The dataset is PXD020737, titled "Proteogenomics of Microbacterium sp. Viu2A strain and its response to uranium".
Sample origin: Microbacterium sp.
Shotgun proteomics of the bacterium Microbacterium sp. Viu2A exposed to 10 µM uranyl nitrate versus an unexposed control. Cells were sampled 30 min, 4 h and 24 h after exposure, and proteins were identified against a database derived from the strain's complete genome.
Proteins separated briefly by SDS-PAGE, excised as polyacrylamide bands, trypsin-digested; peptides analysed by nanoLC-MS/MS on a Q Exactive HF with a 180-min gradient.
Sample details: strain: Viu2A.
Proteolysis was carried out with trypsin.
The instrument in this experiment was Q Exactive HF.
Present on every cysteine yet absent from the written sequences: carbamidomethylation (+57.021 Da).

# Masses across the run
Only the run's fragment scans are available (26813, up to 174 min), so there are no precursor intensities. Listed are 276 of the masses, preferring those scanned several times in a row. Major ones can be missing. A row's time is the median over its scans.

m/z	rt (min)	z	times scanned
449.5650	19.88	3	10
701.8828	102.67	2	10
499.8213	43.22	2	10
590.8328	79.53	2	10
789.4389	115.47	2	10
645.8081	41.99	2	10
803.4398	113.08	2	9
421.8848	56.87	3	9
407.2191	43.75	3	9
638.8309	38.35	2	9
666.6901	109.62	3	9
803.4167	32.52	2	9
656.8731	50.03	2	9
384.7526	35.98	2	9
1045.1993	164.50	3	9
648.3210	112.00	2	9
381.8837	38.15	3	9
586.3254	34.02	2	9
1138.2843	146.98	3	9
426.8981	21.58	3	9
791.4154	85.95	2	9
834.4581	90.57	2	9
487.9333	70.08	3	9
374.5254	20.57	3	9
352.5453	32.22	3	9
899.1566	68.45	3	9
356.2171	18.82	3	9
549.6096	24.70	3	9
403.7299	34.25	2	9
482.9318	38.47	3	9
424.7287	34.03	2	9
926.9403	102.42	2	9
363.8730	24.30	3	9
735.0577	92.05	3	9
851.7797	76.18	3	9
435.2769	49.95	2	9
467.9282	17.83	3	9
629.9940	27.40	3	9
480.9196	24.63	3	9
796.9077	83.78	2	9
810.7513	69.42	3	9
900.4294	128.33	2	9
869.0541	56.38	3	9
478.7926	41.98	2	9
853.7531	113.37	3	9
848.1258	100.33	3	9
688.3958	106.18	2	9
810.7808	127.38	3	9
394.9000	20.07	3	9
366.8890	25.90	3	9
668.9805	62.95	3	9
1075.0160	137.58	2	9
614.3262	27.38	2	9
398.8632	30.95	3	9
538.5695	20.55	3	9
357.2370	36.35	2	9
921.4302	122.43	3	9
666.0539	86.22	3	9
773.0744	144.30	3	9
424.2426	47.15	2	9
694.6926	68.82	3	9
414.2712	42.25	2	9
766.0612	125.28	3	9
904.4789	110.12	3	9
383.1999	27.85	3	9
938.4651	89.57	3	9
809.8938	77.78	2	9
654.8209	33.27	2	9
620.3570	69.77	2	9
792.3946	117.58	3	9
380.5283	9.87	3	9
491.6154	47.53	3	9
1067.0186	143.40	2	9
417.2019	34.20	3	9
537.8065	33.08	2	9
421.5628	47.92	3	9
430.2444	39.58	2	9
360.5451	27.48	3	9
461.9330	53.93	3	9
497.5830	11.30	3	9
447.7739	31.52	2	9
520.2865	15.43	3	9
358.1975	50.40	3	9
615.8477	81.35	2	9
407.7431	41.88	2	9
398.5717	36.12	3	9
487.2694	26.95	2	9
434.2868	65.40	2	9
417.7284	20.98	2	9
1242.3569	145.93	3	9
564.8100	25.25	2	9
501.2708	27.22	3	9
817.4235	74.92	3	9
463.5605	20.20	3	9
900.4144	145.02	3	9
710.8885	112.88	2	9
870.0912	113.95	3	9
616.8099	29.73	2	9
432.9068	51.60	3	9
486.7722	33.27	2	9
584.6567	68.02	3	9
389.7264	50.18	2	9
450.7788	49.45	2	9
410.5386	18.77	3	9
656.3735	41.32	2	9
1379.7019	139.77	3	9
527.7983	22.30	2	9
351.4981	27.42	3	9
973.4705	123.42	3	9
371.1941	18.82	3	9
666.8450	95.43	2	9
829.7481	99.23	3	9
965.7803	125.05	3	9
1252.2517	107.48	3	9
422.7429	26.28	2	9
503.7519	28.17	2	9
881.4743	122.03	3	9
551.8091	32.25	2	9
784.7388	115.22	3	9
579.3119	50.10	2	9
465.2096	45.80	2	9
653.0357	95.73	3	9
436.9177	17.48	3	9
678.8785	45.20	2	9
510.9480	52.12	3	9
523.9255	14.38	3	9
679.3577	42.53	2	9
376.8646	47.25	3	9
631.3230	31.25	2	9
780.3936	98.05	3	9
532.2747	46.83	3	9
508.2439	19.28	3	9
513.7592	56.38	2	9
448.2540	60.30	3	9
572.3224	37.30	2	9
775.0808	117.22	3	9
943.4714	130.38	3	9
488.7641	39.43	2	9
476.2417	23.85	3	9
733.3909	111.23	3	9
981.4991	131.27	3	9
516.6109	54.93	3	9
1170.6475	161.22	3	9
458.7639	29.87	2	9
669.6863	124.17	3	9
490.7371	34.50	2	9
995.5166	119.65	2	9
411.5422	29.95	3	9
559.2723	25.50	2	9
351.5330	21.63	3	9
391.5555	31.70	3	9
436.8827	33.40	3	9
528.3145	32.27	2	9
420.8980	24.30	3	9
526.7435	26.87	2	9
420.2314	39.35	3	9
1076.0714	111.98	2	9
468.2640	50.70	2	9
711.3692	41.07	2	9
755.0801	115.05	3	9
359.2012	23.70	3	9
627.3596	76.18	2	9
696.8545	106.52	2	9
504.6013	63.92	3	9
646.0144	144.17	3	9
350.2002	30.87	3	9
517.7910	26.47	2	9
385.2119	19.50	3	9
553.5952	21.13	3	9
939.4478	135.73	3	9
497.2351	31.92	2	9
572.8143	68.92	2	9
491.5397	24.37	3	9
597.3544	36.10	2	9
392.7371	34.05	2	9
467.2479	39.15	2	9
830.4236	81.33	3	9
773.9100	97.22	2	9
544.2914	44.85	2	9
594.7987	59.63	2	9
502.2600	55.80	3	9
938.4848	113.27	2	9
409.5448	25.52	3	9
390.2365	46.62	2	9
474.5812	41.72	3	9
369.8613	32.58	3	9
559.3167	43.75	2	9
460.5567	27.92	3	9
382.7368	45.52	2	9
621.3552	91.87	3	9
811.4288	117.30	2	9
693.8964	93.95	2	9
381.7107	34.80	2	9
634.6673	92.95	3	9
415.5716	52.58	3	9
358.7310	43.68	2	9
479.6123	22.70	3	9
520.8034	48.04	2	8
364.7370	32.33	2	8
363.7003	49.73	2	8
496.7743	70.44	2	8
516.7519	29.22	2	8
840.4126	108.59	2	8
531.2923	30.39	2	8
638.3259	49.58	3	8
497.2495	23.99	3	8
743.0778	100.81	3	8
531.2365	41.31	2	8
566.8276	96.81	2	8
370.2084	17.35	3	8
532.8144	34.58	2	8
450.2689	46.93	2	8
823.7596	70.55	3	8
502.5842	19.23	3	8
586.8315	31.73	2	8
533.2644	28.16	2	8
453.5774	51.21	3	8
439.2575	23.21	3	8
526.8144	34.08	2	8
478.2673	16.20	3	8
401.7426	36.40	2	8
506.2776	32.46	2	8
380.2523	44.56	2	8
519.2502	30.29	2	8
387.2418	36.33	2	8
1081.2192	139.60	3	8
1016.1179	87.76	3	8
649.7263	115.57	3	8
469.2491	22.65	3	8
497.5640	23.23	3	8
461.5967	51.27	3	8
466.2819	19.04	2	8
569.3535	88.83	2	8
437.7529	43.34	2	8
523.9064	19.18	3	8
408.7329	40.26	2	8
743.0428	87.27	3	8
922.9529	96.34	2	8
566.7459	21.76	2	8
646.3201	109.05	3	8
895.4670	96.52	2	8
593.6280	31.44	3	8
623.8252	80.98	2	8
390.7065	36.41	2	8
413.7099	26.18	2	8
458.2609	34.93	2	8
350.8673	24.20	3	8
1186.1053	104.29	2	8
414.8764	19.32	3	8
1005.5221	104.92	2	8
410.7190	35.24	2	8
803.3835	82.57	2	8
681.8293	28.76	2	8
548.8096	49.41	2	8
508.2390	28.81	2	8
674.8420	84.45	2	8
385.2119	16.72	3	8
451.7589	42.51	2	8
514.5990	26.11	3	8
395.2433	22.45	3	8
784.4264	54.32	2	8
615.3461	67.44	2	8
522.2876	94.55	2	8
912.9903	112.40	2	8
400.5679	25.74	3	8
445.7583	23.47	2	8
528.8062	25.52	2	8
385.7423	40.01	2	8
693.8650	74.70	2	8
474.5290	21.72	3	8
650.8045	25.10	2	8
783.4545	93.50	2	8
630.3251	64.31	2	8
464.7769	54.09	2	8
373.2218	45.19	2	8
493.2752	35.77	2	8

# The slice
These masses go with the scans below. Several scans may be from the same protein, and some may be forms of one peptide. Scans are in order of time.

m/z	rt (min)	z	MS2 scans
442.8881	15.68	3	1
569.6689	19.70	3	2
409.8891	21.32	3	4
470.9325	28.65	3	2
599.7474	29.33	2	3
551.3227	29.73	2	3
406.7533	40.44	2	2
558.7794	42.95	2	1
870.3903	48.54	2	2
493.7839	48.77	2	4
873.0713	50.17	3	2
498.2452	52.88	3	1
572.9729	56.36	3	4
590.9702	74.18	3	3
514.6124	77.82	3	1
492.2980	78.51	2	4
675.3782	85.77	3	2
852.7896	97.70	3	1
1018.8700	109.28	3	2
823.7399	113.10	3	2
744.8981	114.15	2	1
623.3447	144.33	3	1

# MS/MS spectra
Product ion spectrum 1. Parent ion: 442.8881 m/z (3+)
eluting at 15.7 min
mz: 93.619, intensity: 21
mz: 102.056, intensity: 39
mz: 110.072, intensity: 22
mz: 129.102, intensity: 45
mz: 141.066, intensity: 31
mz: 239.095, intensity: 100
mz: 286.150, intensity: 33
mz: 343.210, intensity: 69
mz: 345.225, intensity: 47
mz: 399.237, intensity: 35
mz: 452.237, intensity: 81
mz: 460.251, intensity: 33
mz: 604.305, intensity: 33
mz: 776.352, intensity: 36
Fragment annotation:
y3+ 345.225
y4+ 460.251
y6+ 604.305
y8+ 776.352
b4+ 452.237
Imm-H 110.072
Peptide candidates:
#1 TRHGVGDGSDLGR | 0.90

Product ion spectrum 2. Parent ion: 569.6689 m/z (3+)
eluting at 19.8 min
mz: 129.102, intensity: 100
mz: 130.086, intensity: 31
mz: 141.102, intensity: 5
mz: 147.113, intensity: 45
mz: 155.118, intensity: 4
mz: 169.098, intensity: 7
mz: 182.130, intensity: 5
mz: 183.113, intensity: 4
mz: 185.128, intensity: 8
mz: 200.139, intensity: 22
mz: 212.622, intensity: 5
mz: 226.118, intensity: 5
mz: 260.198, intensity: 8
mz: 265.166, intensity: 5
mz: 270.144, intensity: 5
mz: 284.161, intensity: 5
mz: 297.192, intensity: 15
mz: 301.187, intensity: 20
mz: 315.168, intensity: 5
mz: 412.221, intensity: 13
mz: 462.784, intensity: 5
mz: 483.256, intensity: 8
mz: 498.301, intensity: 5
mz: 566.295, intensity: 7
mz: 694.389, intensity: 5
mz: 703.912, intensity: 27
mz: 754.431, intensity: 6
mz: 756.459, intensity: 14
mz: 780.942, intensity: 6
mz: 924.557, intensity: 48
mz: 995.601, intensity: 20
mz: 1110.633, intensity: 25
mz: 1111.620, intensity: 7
Fragment annotation:
y1+ 147.113
y2+ 260.198
y7+ 756.459
y9+ 924.557
y9++ 462.784
y10+ 995.601
y10++ 498.301
y11+ 1110.633
y14++ 703.912
y15++ 754.431
b2+ 200.139
b3+ 301.187
b16++ 780.942
y1-H2O+ 129.102
y1-NH3+ 130.086
b2-H2O+ 182.130
b2-NH3+ 183.113
b3-NH3+ 284.161
b7-H2O+ 694.389
int PA-CO 141.102
int PA 169.098
int ATP 270.144
int PAK 297.192
int AKD 315.168
int PAKD 412.221
int PAKDA 483.256
Peptide candidates:
#1 KATPAKDAPASRPGVLK | 0.99

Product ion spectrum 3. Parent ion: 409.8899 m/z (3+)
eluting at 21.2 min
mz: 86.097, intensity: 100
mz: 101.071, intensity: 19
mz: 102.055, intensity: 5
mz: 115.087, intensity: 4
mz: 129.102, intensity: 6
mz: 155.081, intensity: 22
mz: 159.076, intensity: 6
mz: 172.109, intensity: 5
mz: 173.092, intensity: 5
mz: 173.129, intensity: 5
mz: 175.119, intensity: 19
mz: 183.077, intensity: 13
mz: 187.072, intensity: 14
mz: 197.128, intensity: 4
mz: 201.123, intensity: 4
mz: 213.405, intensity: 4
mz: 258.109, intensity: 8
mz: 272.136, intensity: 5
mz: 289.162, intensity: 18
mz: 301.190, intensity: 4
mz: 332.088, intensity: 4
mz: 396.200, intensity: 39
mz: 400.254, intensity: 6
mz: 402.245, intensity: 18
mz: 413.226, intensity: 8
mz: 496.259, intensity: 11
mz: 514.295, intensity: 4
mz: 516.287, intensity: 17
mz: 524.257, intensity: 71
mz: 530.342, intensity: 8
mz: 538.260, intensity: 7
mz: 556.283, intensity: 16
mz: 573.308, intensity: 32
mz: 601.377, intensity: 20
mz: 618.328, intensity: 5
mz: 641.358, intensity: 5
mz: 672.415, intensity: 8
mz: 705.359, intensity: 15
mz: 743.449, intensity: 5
Fragment annotation:
y1+ 175.119
y2+ 289.162
y3+ 402.245
y4+ 516.287
y5+ 573.308
y9++ 514.295
b3+ 258.109
y2-NH3+ 272.136
y5-NH3+ 556.283
b2-H2O+ 183.077
b4-H2O+ 396.200
b5-H2O+ 524.257
a1+ 102.055
a2+ 173.092
int AGRQ 413.226
Imm-L/I 86.097
Imm-Q 101.071
Peptide candidates:
#1 EAGRQLGNLNR | 0.99
Probably co-isolated: QAVGEAAANIRK (3+), giving y4+ 530.342, y5+ 601.377, y6+ 672.415, y7+ 743.449

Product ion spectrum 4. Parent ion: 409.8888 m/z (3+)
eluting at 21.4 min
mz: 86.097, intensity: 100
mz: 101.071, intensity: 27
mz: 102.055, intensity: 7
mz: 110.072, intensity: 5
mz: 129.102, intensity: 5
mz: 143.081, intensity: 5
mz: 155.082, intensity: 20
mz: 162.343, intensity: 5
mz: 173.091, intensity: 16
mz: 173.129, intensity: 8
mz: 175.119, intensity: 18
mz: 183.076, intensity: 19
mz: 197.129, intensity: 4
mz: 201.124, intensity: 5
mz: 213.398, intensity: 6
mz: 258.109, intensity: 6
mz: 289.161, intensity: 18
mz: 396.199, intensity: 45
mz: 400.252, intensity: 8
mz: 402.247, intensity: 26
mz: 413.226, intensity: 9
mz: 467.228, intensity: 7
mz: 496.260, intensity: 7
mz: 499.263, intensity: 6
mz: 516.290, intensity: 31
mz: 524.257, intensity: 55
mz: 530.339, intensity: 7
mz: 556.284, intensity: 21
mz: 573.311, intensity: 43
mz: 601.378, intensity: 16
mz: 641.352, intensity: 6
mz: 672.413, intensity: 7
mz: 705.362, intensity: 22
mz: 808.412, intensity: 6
The same precursor as scan 3 and at about the same time. The peaks in common include that scan's b3+, y1+, y2+, y3+, y4+ and y5+.
Fragment annotation:
y1+ 175.119
y2+ 289.161
y3+ 402.247
y4+ 516.290
y5+ 573.311
b3+ 258.109
y4-NH3+ 499.263
y5-NH3+ 556.284
b2-H2O+ 183.076
b4-H2O+ 396.199
b5-H2O+ 524.257
b8-H2O+ 808.412
a1+ 102.055
a2+ 173.091
int AGRQ 413.226
Imm-L/I 86.097
Imm-Q 101.071
Peptide candidates:
#1 EAGRQLGNLNR | 0.99

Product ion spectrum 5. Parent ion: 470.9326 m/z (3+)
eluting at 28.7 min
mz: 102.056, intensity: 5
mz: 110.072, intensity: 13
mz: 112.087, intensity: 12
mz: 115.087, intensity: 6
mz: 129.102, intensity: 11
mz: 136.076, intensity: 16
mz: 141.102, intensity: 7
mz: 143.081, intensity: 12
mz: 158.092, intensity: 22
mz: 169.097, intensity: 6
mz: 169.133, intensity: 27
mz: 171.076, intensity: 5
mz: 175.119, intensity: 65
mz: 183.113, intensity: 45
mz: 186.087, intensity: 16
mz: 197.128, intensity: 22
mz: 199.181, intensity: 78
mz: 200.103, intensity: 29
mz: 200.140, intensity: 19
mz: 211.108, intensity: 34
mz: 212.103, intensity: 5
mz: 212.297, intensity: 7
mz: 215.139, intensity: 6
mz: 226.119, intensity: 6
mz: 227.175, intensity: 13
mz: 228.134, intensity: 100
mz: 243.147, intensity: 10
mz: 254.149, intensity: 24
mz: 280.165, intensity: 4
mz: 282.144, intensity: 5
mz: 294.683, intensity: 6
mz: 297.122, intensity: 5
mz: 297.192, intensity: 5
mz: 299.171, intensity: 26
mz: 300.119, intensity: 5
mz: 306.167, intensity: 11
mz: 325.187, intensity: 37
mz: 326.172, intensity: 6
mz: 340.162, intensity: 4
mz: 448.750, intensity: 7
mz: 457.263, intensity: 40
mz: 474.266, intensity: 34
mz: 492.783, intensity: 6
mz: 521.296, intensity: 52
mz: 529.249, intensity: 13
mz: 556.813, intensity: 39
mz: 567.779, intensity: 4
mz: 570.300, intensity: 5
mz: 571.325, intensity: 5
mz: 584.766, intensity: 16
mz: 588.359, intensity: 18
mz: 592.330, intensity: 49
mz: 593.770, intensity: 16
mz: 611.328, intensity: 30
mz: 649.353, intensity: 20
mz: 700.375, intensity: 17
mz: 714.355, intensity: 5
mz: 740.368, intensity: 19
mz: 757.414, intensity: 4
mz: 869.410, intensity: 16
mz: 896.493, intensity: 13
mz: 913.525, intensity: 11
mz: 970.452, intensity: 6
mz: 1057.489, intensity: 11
Fragment annotation:
y1+ 175.119
y5+ 588.359
y5++ 294.683
y8+ 913.525
y8++ 457.263
y9++ 492.783
y10++ 521.296
y11++ 556.813
y12++ 592.330
y13++ 649.353
b2+ 228.134
b3+ 299.171
y1-NH3+ 158.092
y5-NH3+ 571.325
y6-NH3+ 700.375
y8-NH3+ 896.493
y8-NH3++ 448.750
b2-NH3+ 211.108
b3-NH3+ 282.144
a2+ 200.140
int AA-CO 115.087
int AP-CO 141.102
int AA 143.081
int AP 169.097
int PV-CO 169.133
int NA 186.087
int PV 197.128
int AAG 200.103
int GAP 226.119
int GAPV 325.187
int PVE 326.172
Imm-E 102.056
Imm-R-NH3 112.087
Peptide candidates:
#1 LNAAGAPVEGTVRR | 0.99
Probably co-isolated: IIESTEEHGLER (3+), giving b2+ 227.175, y4+ 474.266, y5+ 611.328, y6+ 740.368, y7+ 869.410, y9+ 1057.489

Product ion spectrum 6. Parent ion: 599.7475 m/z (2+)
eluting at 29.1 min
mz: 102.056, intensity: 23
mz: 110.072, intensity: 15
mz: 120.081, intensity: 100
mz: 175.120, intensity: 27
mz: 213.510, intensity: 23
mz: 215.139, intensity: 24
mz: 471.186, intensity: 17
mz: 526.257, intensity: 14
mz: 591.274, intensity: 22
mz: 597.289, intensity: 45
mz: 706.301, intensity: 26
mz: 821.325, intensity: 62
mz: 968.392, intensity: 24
Fragment annotation:
y1+ 175.120
y5+ 591.274
y6+ 706.301
y7+ 821.325
y8+ 968.392
a1+ 102.056
Imm-F 120.081
Peptide candidates:
#1 ETFDDAESER | 0.99

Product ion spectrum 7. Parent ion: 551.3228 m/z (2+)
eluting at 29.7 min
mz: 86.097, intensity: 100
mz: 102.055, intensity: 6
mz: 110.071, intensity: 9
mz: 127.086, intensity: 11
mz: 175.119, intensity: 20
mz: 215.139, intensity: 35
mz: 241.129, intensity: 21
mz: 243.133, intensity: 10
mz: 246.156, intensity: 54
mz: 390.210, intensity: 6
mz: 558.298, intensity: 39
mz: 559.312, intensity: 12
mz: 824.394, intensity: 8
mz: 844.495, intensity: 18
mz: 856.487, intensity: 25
Fragment annotation:
y1+ 175.119
y2+ 246.156
y8+ 844.495
b8+ 856.487
b2-NH3+ 241.129
int TI 215.139
Imm-L/I 86.097
Imm-E 102.055
Peptide candidates:
#1 TRATILAEAR | 0.90

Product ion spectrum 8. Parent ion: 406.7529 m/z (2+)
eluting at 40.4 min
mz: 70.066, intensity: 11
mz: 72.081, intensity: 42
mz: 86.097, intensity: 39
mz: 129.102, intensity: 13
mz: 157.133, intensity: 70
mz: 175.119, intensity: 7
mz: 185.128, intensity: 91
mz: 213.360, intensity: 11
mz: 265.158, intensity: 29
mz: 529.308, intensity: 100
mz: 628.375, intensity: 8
Fragment annotation:
y1+ 175.119
y5+ 529.308
y5++ 265.158
y6+ 628.375
b2+ 185.128
a2+ 157.133
Imm-P 70.066
Imm-V 72.081
Imm-L/I 86.097
Peptide candidates:
#1 ALVPTGVR | 0.90

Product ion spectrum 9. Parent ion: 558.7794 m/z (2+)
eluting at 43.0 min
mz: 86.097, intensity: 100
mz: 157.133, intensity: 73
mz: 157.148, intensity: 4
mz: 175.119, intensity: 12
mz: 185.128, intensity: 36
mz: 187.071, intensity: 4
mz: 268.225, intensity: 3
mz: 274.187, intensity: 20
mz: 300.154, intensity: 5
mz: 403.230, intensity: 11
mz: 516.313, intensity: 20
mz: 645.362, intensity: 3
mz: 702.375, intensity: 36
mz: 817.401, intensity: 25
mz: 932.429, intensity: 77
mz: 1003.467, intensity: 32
Fragment annotation:
y1+ 175.119
y2+ 274.187
y3+ 403.230
y4+ 516.313
y5+ 645.362
y6+ 702.375
y7+ 817.401
y8+ 932.429
y9+ 1003.467
b2+ 185.128
b3+ 300.154
a2+ 157.133
int AD 187.071
Imm-L/I 86.097
Peptide candidates:
#1 LADDGEIEVR | 0.99

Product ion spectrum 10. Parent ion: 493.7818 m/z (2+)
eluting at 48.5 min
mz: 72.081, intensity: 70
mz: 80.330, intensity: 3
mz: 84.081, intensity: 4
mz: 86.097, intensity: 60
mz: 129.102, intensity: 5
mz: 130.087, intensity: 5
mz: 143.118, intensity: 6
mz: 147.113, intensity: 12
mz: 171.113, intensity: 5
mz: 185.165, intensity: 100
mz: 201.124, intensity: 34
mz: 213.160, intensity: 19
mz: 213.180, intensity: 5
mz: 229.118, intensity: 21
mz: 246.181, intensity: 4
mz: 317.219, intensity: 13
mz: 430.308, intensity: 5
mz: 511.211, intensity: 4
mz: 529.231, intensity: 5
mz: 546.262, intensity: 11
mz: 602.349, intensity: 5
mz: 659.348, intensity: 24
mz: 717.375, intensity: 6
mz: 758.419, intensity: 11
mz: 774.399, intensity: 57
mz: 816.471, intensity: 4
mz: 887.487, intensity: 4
Fragment annotation:
y1+ 147.113
y2+ 246.181
y3+ 317.219
y4+ 430.308
y6+ 602.349
y7+ 717.375
y8+ 774.399
y9+ 887.487
b2+ 213.160
y1-H2O+ 129.102
y1-NH3+ 130.087
a2+ 185.165
int LG-CO 143.118
int LG 171.113
int DI-CO 201.124
int DI 229.118
Imm-V 72.081
Imm-K-NH3 84.081
Imm-L/I 86.097
Peptide candidates:
#1 VLGN[Deamidated]GDIAVK | 0.99

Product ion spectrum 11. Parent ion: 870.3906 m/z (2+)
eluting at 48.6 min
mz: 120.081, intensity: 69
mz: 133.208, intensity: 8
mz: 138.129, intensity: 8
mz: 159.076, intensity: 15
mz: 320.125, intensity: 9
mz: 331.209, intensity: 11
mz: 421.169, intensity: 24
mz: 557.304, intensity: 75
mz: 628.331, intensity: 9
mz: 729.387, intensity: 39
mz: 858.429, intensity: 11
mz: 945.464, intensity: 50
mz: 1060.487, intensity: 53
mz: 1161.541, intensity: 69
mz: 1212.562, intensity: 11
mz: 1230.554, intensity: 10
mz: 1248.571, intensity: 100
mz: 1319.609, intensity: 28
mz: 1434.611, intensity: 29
Fragment annotation:
y3+ 331.209
y5+ 557.304
y7+ 729.387
y8+ 858.429
y9+ 945.464
y10+ 1060.487
y11+ 1161.541
y12+ 1248.571
y13+ 1319.609
b2+ 159.076
b4+ 421.169
y12-H2O+ 1230.554
int GFD 320.125
Imm-F 120.081
Peptide candidates:
#1 TGFDASTDSETAPEGVR | 0.99

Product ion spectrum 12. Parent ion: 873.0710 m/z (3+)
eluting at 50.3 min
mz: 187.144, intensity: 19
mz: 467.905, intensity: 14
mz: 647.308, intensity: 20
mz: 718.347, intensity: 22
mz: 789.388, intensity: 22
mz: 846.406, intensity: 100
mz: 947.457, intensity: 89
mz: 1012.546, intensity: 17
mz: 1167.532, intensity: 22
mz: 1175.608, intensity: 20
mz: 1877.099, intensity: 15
Fragment annotation:
y6+ 647.308
y7+ 718.347
y8+ 789.388
y9+ 846.406
y10+ 947.457
y12+ 1167.532
b10+ 1012.546
b11+ 1175.608
a2+ 187.144
Peptide candidates:
#1 ITSVTRPADAYCDGYTGAANESAAR | 0.90

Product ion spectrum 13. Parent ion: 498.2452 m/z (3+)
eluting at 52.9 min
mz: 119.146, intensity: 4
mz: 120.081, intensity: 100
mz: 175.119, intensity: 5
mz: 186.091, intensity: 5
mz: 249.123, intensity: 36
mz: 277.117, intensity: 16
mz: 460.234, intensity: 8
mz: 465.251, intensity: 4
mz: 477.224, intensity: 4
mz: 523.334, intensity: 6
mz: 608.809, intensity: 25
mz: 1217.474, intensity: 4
Fragment annotation:
y1+ 175.119
y4+ 460.234
y8++ 465.251
y11++ 608.809
b2+ 277.117
a2+ 249.123
Imm-F 120.081
Peptide candidates:
#1 FEATDEALRPMGR | 0.90

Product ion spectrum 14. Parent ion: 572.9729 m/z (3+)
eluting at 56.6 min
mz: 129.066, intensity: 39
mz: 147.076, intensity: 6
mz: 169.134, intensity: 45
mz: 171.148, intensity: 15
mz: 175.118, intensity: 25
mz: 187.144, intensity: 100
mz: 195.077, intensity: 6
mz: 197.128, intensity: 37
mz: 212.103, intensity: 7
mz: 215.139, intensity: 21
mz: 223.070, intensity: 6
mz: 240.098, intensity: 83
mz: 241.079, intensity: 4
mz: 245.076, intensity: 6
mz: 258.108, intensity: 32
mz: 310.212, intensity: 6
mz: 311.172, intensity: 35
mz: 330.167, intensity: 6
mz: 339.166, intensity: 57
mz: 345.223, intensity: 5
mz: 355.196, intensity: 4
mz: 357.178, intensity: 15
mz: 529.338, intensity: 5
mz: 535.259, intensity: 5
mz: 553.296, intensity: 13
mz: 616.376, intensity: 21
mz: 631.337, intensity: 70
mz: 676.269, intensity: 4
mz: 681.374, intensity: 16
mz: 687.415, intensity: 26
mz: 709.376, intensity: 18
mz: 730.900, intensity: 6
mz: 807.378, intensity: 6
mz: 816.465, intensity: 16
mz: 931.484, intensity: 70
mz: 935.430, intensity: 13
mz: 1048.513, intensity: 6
Fragment annotation:
y1+ 175.118
y5+ 709.376
y5++ 355.196
y10++ 631.337
b2+ 258.108
b3+ 357.178
b5+ 553.296
y6-NH3+ 807.378
y7-NH3+ 935.430
y8-NH3+ 1048.513
b2-H2O+ 240.098
b2-NH3+ 241.079
b3-H2O+ 339.166
int VP-CO 169.134
int VP 197.128
int PVI 310.212
int TYNR 535.259
Peptide candidates:
#1 EQVVPVIQDTYNRR | 0.60
#2 EQVVPVLQDTYNRR | 0.30
Probably co-isolated: TLDEASALVAR (2+), giving b2+ 215.139, b3+ 330.167, y3+ 345.223, y6+ 616.376, y7+ 687.415, y9+ 931.484

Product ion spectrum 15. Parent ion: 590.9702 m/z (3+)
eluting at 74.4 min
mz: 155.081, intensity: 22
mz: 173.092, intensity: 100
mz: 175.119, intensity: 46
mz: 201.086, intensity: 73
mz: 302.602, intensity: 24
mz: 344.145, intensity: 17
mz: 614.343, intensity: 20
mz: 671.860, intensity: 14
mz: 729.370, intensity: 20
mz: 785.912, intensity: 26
Fragment annotation:
y1+ 175.119
y11++ 614.343
y12++ 671.860
y13++ 729.370
y14++ 785.912
b2+ 201.086
a2+ 173.092
int IDD 344.145
Peptide candidates:
#1 AEIDDLLAAEGRENVR | 0.90

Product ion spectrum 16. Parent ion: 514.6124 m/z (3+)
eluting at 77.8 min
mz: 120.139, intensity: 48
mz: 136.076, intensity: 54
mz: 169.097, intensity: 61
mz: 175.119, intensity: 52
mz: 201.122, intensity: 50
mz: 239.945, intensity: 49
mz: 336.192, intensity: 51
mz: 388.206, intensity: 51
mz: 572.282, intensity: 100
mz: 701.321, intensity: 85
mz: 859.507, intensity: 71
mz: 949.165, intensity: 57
Fragment annotation:
y1+ 175.119
y4+ 572.282
y5+ 701.321
b3+ 388.206
Imm-Y 136.076
Peptide candidates:
#1 LHHILGGIEAYYR | 0.90

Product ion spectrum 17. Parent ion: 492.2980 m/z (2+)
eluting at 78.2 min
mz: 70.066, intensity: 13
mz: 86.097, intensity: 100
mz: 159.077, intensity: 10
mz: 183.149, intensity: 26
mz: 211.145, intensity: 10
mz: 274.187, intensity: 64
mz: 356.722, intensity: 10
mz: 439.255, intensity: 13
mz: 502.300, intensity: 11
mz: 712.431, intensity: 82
Fragment annotation:
y2+ 274.187
y4+ 502.300
y6+ 712.431
y6++ 356.722
b2+ 159.077
int IP-CO 183.149
int IP 211.145
int PLID 439.255
Imm-P 70.066
Imm-L/I 86.097
Peptide candidates:
#1 TGIPLIDVR | 0.99

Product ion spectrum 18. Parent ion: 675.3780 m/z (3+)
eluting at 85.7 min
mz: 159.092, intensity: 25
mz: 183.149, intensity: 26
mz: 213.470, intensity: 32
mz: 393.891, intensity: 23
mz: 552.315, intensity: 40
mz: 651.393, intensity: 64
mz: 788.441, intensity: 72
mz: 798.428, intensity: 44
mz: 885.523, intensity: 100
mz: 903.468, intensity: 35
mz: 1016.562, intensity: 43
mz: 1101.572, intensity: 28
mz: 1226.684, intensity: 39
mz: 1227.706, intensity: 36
Fragment annotation:
y4+ 552.315
y5+ 651.393
y6+ 788.441
y7+ 903.468
y8+ 1016.562
y10+ 1226.684
b7+ 798.428
Peptide candidates:
#1 KAEQLEVPILDHVYITR | 0.90

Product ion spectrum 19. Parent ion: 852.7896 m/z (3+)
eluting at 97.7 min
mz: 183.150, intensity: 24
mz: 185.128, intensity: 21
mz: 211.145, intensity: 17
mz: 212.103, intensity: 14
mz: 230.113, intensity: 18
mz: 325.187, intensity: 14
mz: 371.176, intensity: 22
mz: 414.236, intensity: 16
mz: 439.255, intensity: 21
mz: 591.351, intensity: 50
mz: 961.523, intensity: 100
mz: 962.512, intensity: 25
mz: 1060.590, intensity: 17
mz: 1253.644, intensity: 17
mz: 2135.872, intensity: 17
Fragment annotation:
y5+ 591.351
y8+ 961.523
y9+ 1060.590
b2+ 185.128
b5+ 414.236
b4-H2O+ 325.187
int PL-CO 183.150
int PL 211.145
int ASA-H2O 212.103
int ASA 230.113
int PLC 371.176
Peptide candidates:
#1 LASAALADAAERGDAIVPLCPYIAK | 0.60
#2 something else | 0.40

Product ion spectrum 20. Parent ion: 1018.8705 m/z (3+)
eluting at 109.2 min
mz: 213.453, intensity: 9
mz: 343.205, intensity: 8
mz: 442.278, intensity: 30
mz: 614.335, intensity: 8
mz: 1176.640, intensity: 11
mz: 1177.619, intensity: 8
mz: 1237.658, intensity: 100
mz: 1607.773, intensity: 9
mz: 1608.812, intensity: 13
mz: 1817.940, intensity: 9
Fragment annotation:
y3+ 343.205
y4+ 442.278
y6+ 614.335
y12+ 1237.658
b11+ 1176.640
b17+ 1817.940
Peptide candidates:
#1 LVELLGHPTESPYGNPIPGLDQLGDVPAR | 0.60
#2 something else | 0.40

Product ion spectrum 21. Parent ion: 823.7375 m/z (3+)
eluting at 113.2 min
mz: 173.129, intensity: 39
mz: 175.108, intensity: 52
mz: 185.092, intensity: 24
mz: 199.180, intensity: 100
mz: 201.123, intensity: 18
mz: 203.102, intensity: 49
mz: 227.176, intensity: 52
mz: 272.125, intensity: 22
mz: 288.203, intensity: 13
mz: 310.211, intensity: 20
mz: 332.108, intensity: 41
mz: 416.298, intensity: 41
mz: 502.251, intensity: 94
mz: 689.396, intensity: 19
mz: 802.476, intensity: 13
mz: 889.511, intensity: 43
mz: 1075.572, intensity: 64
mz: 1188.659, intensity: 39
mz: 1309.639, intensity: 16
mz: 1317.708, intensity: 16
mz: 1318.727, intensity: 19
Fragment annotation:
y3+ 416.298
y6+ 689.396
y7+ 802.476
y8+ 889.511
y10+ 1075.572
y11+ 1188.659
y12+ 1317.708
b2+ 203.102
b2-H2O+ 185.092
b3-H2O+ 272.125
a2+ 175.108
int LS-CO 173.129
int LS 201.123
int SDE 332.108
Peptide candidates:
#1 TTSDELSFAEAELGESLTGDLRK | 0.90

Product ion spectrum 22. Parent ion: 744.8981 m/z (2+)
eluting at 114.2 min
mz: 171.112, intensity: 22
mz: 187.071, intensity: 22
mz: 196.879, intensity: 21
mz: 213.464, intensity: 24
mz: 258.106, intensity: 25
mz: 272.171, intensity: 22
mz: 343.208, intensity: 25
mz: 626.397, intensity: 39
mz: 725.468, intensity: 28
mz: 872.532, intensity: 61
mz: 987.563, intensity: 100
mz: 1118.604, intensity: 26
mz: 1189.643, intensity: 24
Fragment annotation:
y2+ 272.171
y3+ 343.208
y6+ 626.397
y7+ 725.468
y8+ 872.532
y9+ 987.563
y10+ 1118.604
y11+ 1189.643
b2+ 171.112
int GE 187.071
int GEA 258.106
Peptide candidates:
#1 IGEAMDFVLAVAPR | 0.99

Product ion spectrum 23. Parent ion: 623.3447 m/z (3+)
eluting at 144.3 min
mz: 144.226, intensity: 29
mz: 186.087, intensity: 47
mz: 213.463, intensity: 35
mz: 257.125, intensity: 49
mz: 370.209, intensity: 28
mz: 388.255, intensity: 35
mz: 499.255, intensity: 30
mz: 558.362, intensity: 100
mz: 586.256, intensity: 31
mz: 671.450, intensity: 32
Fragment annotation:
y3+ 388.255
y5+ 558.362
y6+ 671.450
b2+ 186.087
b3+ 257.125
b4+ 370.209
b5+ 499.255
int PEIMD 586.256
Peptide candidates:
#1 NAAIEPEIMDLIAVLQK | 0.90

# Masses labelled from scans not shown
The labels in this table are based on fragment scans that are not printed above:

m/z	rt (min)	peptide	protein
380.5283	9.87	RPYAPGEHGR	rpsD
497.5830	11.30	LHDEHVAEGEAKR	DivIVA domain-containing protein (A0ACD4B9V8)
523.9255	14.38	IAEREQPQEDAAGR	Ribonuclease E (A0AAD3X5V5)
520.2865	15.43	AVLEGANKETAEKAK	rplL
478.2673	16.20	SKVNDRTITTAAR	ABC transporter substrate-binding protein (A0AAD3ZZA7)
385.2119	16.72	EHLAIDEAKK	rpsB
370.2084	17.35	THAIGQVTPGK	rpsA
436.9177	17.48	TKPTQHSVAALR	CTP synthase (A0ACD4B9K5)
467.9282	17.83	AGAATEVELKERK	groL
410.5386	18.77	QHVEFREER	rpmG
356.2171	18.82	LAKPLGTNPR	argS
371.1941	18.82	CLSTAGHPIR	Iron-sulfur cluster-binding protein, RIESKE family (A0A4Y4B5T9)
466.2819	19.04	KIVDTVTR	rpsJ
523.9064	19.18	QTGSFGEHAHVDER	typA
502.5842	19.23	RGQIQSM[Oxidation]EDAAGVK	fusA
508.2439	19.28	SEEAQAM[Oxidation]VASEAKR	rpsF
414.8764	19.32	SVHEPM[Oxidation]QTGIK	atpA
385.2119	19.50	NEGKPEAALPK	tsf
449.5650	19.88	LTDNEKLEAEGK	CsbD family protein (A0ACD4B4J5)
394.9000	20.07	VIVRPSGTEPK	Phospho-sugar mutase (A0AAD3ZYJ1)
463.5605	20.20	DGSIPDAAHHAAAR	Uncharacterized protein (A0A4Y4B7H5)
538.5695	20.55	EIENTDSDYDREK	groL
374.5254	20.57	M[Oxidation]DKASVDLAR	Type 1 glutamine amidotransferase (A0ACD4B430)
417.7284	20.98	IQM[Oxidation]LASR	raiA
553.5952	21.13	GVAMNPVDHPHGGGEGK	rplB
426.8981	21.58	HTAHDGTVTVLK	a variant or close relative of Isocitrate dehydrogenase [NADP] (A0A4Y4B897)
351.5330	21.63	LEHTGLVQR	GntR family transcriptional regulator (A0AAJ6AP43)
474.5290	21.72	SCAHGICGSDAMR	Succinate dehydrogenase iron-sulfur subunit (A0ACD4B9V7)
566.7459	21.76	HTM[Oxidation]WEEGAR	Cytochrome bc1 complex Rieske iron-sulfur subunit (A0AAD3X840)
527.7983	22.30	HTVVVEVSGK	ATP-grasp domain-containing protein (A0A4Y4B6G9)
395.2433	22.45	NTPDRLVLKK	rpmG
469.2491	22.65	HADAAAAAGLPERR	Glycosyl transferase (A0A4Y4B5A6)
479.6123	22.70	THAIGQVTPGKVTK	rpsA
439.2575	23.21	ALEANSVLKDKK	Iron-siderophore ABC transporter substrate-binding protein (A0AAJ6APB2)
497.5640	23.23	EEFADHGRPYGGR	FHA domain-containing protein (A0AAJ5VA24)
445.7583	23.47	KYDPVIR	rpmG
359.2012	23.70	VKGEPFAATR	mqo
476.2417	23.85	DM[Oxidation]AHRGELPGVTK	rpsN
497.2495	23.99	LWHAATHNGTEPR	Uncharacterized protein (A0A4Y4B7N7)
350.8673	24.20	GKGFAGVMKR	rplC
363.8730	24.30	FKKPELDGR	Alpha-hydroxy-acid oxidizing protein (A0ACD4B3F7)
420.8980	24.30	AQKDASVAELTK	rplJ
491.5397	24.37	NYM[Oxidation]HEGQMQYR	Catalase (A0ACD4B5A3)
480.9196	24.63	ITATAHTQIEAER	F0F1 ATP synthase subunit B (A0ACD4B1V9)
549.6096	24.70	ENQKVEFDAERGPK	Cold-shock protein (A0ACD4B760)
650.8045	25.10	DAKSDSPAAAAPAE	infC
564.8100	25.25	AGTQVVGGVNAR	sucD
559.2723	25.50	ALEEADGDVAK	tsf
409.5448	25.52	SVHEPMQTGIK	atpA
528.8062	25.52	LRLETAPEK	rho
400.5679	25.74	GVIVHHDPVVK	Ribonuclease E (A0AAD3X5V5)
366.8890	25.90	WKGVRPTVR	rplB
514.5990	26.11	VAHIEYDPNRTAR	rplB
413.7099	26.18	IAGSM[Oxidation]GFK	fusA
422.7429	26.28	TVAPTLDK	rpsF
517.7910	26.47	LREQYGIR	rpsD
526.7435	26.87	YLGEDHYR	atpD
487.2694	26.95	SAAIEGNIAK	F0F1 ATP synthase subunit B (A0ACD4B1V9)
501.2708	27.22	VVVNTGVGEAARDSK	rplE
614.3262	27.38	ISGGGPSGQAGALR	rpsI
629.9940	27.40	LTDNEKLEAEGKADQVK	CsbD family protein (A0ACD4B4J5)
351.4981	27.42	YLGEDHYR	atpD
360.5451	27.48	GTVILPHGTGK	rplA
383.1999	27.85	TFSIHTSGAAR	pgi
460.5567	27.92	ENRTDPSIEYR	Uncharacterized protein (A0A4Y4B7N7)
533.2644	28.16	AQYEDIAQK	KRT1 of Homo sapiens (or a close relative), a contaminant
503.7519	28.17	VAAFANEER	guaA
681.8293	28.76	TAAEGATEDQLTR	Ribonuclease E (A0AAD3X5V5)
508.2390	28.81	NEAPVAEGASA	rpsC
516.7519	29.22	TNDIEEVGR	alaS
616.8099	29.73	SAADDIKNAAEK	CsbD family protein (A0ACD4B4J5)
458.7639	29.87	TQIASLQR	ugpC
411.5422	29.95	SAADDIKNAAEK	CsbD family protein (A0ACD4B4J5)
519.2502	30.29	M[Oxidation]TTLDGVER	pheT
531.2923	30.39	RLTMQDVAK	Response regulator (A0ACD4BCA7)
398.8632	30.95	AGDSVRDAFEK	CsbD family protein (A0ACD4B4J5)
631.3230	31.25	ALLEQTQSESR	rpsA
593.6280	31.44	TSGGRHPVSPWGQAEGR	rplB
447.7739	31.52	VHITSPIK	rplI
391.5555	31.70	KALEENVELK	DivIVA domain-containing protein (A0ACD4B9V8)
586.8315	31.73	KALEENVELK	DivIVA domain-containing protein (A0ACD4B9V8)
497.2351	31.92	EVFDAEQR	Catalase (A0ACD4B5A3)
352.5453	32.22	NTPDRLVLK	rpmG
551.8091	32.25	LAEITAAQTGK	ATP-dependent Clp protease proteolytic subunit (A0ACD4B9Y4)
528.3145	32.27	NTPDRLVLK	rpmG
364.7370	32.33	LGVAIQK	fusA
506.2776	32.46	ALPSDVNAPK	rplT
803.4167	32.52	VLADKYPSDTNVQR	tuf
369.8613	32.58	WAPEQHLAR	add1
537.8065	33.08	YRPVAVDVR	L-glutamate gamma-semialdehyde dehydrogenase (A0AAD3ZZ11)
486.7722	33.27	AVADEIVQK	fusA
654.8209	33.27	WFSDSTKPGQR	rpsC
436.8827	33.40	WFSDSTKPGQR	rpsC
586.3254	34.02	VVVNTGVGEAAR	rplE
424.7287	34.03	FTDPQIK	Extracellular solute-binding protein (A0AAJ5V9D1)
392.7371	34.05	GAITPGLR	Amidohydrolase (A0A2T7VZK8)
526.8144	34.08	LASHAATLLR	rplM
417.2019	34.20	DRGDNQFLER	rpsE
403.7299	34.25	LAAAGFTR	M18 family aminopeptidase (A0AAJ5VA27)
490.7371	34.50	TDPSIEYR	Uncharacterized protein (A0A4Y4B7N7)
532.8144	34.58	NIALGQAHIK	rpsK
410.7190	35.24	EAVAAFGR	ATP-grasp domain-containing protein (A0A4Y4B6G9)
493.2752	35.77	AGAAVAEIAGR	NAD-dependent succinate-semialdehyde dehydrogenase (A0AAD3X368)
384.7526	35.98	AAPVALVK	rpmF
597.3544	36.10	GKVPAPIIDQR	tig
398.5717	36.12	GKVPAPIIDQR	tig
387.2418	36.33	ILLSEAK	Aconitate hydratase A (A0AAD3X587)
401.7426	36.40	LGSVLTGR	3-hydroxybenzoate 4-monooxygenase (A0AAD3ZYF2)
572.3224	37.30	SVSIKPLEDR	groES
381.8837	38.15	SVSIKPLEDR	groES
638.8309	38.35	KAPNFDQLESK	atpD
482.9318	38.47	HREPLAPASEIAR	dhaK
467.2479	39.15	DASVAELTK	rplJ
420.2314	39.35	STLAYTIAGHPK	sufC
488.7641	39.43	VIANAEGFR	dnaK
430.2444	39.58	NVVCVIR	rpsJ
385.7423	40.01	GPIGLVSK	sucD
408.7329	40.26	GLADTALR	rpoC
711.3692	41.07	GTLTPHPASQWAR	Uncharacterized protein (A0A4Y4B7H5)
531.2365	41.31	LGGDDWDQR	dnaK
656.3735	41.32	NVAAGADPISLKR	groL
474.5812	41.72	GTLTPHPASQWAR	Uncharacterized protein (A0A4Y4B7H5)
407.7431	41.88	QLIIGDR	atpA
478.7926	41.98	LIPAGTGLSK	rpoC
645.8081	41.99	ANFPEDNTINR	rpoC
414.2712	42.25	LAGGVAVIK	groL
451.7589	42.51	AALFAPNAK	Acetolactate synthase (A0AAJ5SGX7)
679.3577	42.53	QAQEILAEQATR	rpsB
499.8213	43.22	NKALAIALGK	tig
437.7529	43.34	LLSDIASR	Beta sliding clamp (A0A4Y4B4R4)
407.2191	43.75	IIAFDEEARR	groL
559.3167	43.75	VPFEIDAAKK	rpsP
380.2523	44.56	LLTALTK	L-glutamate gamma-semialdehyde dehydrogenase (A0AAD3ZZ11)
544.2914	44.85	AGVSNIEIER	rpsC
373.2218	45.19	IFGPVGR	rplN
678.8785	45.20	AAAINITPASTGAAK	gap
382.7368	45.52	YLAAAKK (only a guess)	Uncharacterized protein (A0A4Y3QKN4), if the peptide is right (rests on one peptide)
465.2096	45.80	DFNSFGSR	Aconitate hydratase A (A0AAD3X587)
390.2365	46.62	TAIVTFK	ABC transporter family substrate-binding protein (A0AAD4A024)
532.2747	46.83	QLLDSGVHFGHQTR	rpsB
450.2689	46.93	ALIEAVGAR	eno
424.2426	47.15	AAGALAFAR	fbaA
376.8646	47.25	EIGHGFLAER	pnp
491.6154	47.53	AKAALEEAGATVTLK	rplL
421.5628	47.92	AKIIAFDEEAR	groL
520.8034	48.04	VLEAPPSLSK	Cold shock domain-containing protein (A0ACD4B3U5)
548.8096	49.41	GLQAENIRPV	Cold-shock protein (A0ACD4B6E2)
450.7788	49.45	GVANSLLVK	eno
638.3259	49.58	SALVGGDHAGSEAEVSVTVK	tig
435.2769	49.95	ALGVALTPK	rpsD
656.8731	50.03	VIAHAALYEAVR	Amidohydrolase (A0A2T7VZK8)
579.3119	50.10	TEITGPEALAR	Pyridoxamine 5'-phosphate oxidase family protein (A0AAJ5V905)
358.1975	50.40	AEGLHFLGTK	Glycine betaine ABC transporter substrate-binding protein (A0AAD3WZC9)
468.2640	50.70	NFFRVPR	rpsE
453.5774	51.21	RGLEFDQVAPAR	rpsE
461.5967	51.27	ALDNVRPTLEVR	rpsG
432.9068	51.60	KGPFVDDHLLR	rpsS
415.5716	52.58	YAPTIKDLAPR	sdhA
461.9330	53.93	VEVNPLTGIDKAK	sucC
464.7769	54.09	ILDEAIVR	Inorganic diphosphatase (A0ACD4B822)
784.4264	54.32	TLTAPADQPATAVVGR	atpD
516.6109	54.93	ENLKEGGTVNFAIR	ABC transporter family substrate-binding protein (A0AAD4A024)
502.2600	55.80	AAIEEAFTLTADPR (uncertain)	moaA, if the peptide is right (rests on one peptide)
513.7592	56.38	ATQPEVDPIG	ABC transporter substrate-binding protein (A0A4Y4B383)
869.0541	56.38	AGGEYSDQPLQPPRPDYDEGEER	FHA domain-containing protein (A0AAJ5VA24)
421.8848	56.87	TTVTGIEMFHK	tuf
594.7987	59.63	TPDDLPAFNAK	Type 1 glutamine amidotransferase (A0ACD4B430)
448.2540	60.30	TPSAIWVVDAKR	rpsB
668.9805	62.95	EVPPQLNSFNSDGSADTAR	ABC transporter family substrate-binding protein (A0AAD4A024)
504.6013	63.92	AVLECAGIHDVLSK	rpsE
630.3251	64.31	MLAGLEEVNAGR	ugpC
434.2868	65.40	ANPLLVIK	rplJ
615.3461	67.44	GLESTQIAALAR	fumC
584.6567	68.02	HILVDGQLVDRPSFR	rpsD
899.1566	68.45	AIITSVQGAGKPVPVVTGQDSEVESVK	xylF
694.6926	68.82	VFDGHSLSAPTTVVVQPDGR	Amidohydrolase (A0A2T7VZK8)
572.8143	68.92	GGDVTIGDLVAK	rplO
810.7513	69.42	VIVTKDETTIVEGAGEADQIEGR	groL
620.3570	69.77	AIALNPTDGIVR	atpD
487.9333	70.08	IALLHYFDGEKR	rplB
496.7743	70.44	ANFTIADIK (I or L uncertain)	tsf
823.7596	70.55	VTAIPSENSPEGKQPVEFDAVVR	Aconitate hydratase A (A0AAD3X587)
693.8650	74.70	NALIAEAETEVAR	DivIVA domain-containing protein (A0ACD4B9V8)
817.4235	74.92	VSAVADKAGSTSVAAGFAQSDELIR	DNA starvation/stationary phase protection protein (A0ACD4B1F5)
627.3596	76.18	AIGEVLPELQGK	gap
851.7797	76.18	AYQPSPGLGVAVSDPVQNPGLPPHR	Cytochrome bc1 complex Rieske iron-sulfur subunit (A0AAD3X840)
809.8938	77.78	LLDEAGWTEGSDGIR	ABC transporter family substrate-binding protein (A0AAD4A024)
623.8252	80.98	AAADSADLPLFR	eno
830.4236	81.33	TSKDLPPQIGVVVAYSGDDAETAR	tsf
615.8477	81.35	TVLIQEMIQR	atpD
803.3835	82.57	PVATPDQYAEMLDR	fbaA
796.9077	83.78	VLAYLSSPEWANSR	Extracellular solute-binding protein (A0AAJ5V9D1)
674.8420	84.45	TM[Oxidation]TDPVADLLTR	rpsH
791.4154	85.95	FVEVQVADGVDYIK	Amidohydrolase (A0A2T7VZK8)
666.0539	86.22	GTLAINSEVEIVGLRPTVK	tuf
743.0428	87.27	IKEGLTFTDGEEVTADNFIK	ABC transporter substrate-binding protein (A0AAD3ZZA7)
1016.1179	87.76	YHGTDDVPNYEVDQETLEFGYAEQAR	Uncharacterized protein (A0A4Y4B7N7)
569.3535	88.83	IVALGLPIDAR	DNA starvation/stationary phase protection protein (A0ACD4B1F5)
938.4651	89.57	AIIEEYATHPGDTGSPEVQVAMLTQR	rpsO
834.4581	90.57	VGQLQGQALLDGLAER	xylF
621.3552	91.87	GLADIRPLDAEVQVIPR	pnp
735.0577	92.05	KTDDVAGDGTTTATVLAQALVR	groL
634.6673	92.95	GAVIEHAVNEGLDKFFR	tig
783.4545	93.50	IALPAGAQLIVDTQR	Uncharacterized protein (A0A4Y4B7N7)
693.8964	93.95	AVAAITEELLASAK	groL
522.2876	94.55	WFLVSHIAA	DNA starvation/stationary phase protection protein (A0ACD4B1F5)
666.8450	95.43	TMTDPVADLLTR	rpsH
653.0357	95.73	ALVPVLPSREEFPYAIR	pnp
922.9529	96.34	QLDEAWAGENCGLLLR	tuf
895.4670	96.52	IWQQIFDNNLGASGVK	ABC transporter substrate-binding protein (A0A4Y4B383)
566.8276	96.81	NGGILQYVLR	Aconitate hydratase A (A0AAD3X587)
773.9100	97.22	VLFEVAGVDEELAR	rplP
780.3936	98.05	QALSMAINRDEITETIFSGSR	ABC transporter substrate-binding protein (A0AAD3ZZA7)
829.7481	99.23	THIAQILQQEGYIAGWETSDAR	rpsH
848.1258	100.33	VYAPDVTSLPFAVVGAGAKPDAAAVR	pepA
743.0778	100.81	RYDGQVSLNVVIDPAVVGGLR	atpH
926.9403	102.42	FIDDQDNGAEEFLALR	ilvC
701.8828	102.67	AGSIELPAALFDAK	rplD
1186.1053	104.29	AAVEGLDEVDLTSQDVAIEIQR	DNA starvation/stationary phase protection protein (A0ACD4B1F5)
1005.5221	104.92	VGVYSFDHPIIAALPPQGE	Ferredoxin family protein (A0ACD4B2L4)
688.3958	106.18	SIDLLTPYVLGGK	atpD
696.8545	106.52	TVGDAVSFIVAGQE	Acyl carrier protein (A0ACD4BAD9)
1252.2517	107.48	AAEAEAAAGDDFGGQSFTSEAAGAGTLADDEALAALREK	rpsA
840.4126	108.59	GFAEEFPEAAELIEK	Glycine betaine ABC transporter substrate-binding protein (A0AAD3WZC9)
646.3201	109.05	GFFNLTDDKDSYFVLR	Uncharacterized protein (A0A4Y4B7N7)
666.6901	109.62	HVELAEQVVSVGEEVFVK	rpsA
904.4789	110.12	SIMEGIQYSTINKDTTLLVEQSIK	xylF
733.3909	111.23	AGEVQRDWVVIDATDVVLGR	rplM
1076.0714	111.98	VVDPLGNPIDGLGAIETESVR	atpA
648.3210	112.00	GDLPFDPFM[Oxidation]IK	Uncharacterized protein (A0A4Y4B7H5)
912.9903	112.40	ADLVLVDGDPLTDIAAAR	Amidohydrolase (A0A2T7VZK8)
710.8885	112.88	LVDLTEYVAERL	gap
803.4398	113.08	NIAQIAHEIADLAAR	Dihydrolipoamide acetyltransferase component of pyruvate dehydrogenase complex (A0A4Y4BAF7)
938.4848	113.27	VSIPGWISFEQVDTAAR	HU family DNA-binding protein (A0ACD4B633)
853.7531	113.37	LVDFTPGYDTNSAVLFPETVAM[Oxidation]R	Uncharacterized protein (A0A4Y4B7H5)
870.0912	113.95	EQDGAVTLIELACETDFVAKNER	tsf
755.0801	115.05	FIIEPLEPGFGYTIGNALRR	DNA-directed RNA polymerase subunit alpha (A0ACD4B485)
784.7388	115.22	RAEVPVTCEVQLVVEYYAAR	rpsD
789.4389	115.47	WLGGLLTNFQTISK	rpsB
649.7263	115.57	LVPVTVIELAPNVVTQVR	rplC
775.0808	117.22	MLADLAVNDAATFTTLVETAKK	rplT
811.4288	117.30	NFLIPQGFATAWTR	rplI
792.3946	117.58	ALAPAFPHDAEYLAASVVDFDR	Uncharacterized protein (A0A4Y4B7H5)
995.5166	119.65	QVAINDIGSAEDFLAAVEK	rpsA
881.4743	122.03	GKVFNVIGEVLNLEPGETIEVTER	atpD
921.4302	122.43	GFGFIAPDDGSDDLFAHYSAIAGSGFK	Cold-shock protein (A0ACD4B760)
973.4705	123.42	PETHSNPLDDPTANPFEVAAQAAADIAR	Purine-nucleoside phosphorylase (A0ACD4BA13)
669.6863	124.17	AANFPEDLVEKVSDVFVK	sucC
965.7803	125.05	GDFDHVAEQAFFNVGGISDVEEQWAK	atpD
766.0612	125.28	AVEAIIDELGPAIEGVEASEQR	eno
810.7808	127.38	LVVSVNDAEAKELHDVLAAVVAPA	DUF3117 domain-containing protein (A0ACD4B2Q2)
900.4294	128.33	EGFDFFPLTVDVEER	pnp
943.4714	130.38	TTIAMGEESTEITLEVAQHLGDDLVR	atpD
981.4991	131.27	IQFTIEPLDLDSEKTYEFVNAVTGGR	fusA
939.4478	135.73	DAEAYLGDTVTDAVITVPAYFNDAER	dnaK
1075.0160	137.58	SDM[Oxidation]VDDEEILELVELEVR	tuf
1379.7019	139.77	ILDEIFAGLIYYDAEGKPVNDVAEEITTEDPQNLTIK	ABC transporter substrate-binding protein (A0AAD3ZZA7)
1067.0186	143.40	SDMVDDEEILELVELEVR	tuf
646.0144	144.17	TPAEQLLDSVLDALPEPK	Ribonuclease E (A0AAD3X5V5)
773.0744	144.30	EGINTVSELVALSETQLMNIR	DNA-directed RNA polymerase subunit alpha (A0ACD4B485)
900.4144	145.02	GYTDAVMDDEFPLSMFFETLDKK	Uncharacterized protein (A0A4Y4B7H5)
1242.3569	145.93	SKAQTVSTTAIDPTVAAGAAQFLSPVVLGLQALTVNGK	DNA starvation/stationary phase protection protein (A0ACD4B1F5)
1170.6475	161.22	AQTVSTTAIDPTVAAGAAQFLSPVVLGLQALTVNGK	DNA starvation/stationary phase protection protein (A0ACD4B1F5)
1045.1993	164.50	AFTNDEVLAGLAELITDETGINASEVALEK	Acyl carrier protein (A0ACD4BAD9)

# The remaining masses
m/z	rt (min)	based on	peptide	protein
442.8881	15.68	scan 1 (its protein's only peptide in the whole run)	TRHGVGDGSDLGR	LCP family protein (A0AAJ5VCF9) (rests on one peptide)
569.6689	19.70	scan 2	KATPAKDAPASRPGVLK	rplO
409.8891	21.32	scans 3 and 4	EAGRQLGNLNR	DNA helicase (A0A4Y4B0K4)
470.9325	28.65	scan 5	LNAAGAPVEGTVRR	DtxR family transcriptional regulator (A0A4Y4B1N6)
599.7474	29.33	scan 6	ETFDDAESER	Aspartate aminotransferase family protein (A0A4Y4B4I8)
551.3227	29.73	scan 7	TRATILAEAR	TetR/AcrR family transcriptional regulator (A0AAJ5VBY1)
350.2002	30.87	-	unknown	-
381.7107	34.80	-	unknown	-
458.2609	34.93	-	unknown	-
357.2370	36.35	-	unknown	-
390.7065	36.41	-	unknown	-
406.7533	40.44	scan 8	ALVPTGVR	dut
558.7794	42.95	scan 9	LADDGEIEVR	Acyl-CoA synthetase (A0A4Y4B3M0)
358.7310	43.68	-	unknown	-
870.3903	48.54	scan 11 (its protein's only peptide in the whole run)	TGFDASTDSETAPEGVR	Pseudouridine synthase (A0AAD3X8E8) (rests on one peptide)
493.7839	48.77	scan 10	VLGN[Deamidated]GDIAVK	rplO
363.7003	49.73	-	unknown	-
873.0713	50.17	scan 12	ITSVTRPADAYCDGYTGAANESAAR	a variant or close relative of Hemagglutinin (A0AAJ5SJY6)
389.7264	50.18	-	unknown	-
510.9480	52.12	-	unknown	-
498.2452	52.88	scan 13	FEATDEALRPMGR	gyrA
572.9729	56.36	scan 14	EQVVPVIQDTYNRR (I or L uncertain)	DNA helicase (A0A4Y4B0K4)
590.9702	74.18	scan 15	AEIDDLLAAEGRENVR	FAD-binding protein (A0ACD4B7N3)
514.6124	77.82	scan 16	LHHILGGIEAYYR	TetR/AcrR family transcriptional regulator (A0AAJ5VBY1)
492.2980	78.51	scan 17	TGIPLIDVR	Rhodanese-like domain-containing protein (A0ACD4B827)
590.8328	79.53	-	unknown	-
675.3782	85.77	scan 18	KAEQLEVPILDHVYITR	FAD-binding protein (A0ACD4B7N3)
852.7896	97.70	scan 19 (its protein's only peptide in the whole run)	LASAALADAAERGDAIVPLCPYIAK (uncertain)	N-acetyltransferase (A0ACD4B729), if the peptide is right (rests on one peptide)
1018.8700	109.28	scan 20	LVELLGHPTESPYGNPIPGLDQLGDVPAR (uncertain)	DtxR family transcriptional regulator (A0A4Y4B1N6), if the peptide is right
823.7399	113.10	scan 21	TTSDELSFAEAELGESLTGDLRK	Uncharacterized protein (A0ACD4B225)
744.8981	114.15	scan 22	IGEAMDFVLAVAPR	MBL fold metallo-hydrolase (A0AAD3X544)
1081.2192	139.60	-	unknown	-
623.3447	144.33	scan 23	NAAIEPEIMDLIAVLQK	murA
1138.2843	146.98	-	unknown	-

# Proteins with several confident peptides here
- Scans 2 and 10: 2 peptides of 50S ribosomal protein L15 (rplO, A0ACD4B4E9, Microbacterium maritypicum). These scans cover residues 55-71 and 178-187 of its 211 residues.
- Scans 3, 4 and 14: 2 peptides of DNA helicase (MLI01_01330, A0A4Y4B0K4, Microbacterium maritypicum). These scans cover residues 50-74 of its 178 residues.
- Scans 7 and 16: 2 peptides of TetR/AcrR family transcriptional regulator (PWF71_01855, A0AAJ5VBY1, Microbacterium maritypicum). These scans cover residues 3-12 and 81-93 of its 193 residues.
- Scans 15 and 18: 2 peptides of FAD-binding protein (NMQ05_03100, A0ACD4B7N3, Microbacterium maritypicum). These scans cover residues 148-164 and 428-443 of its 576 residues.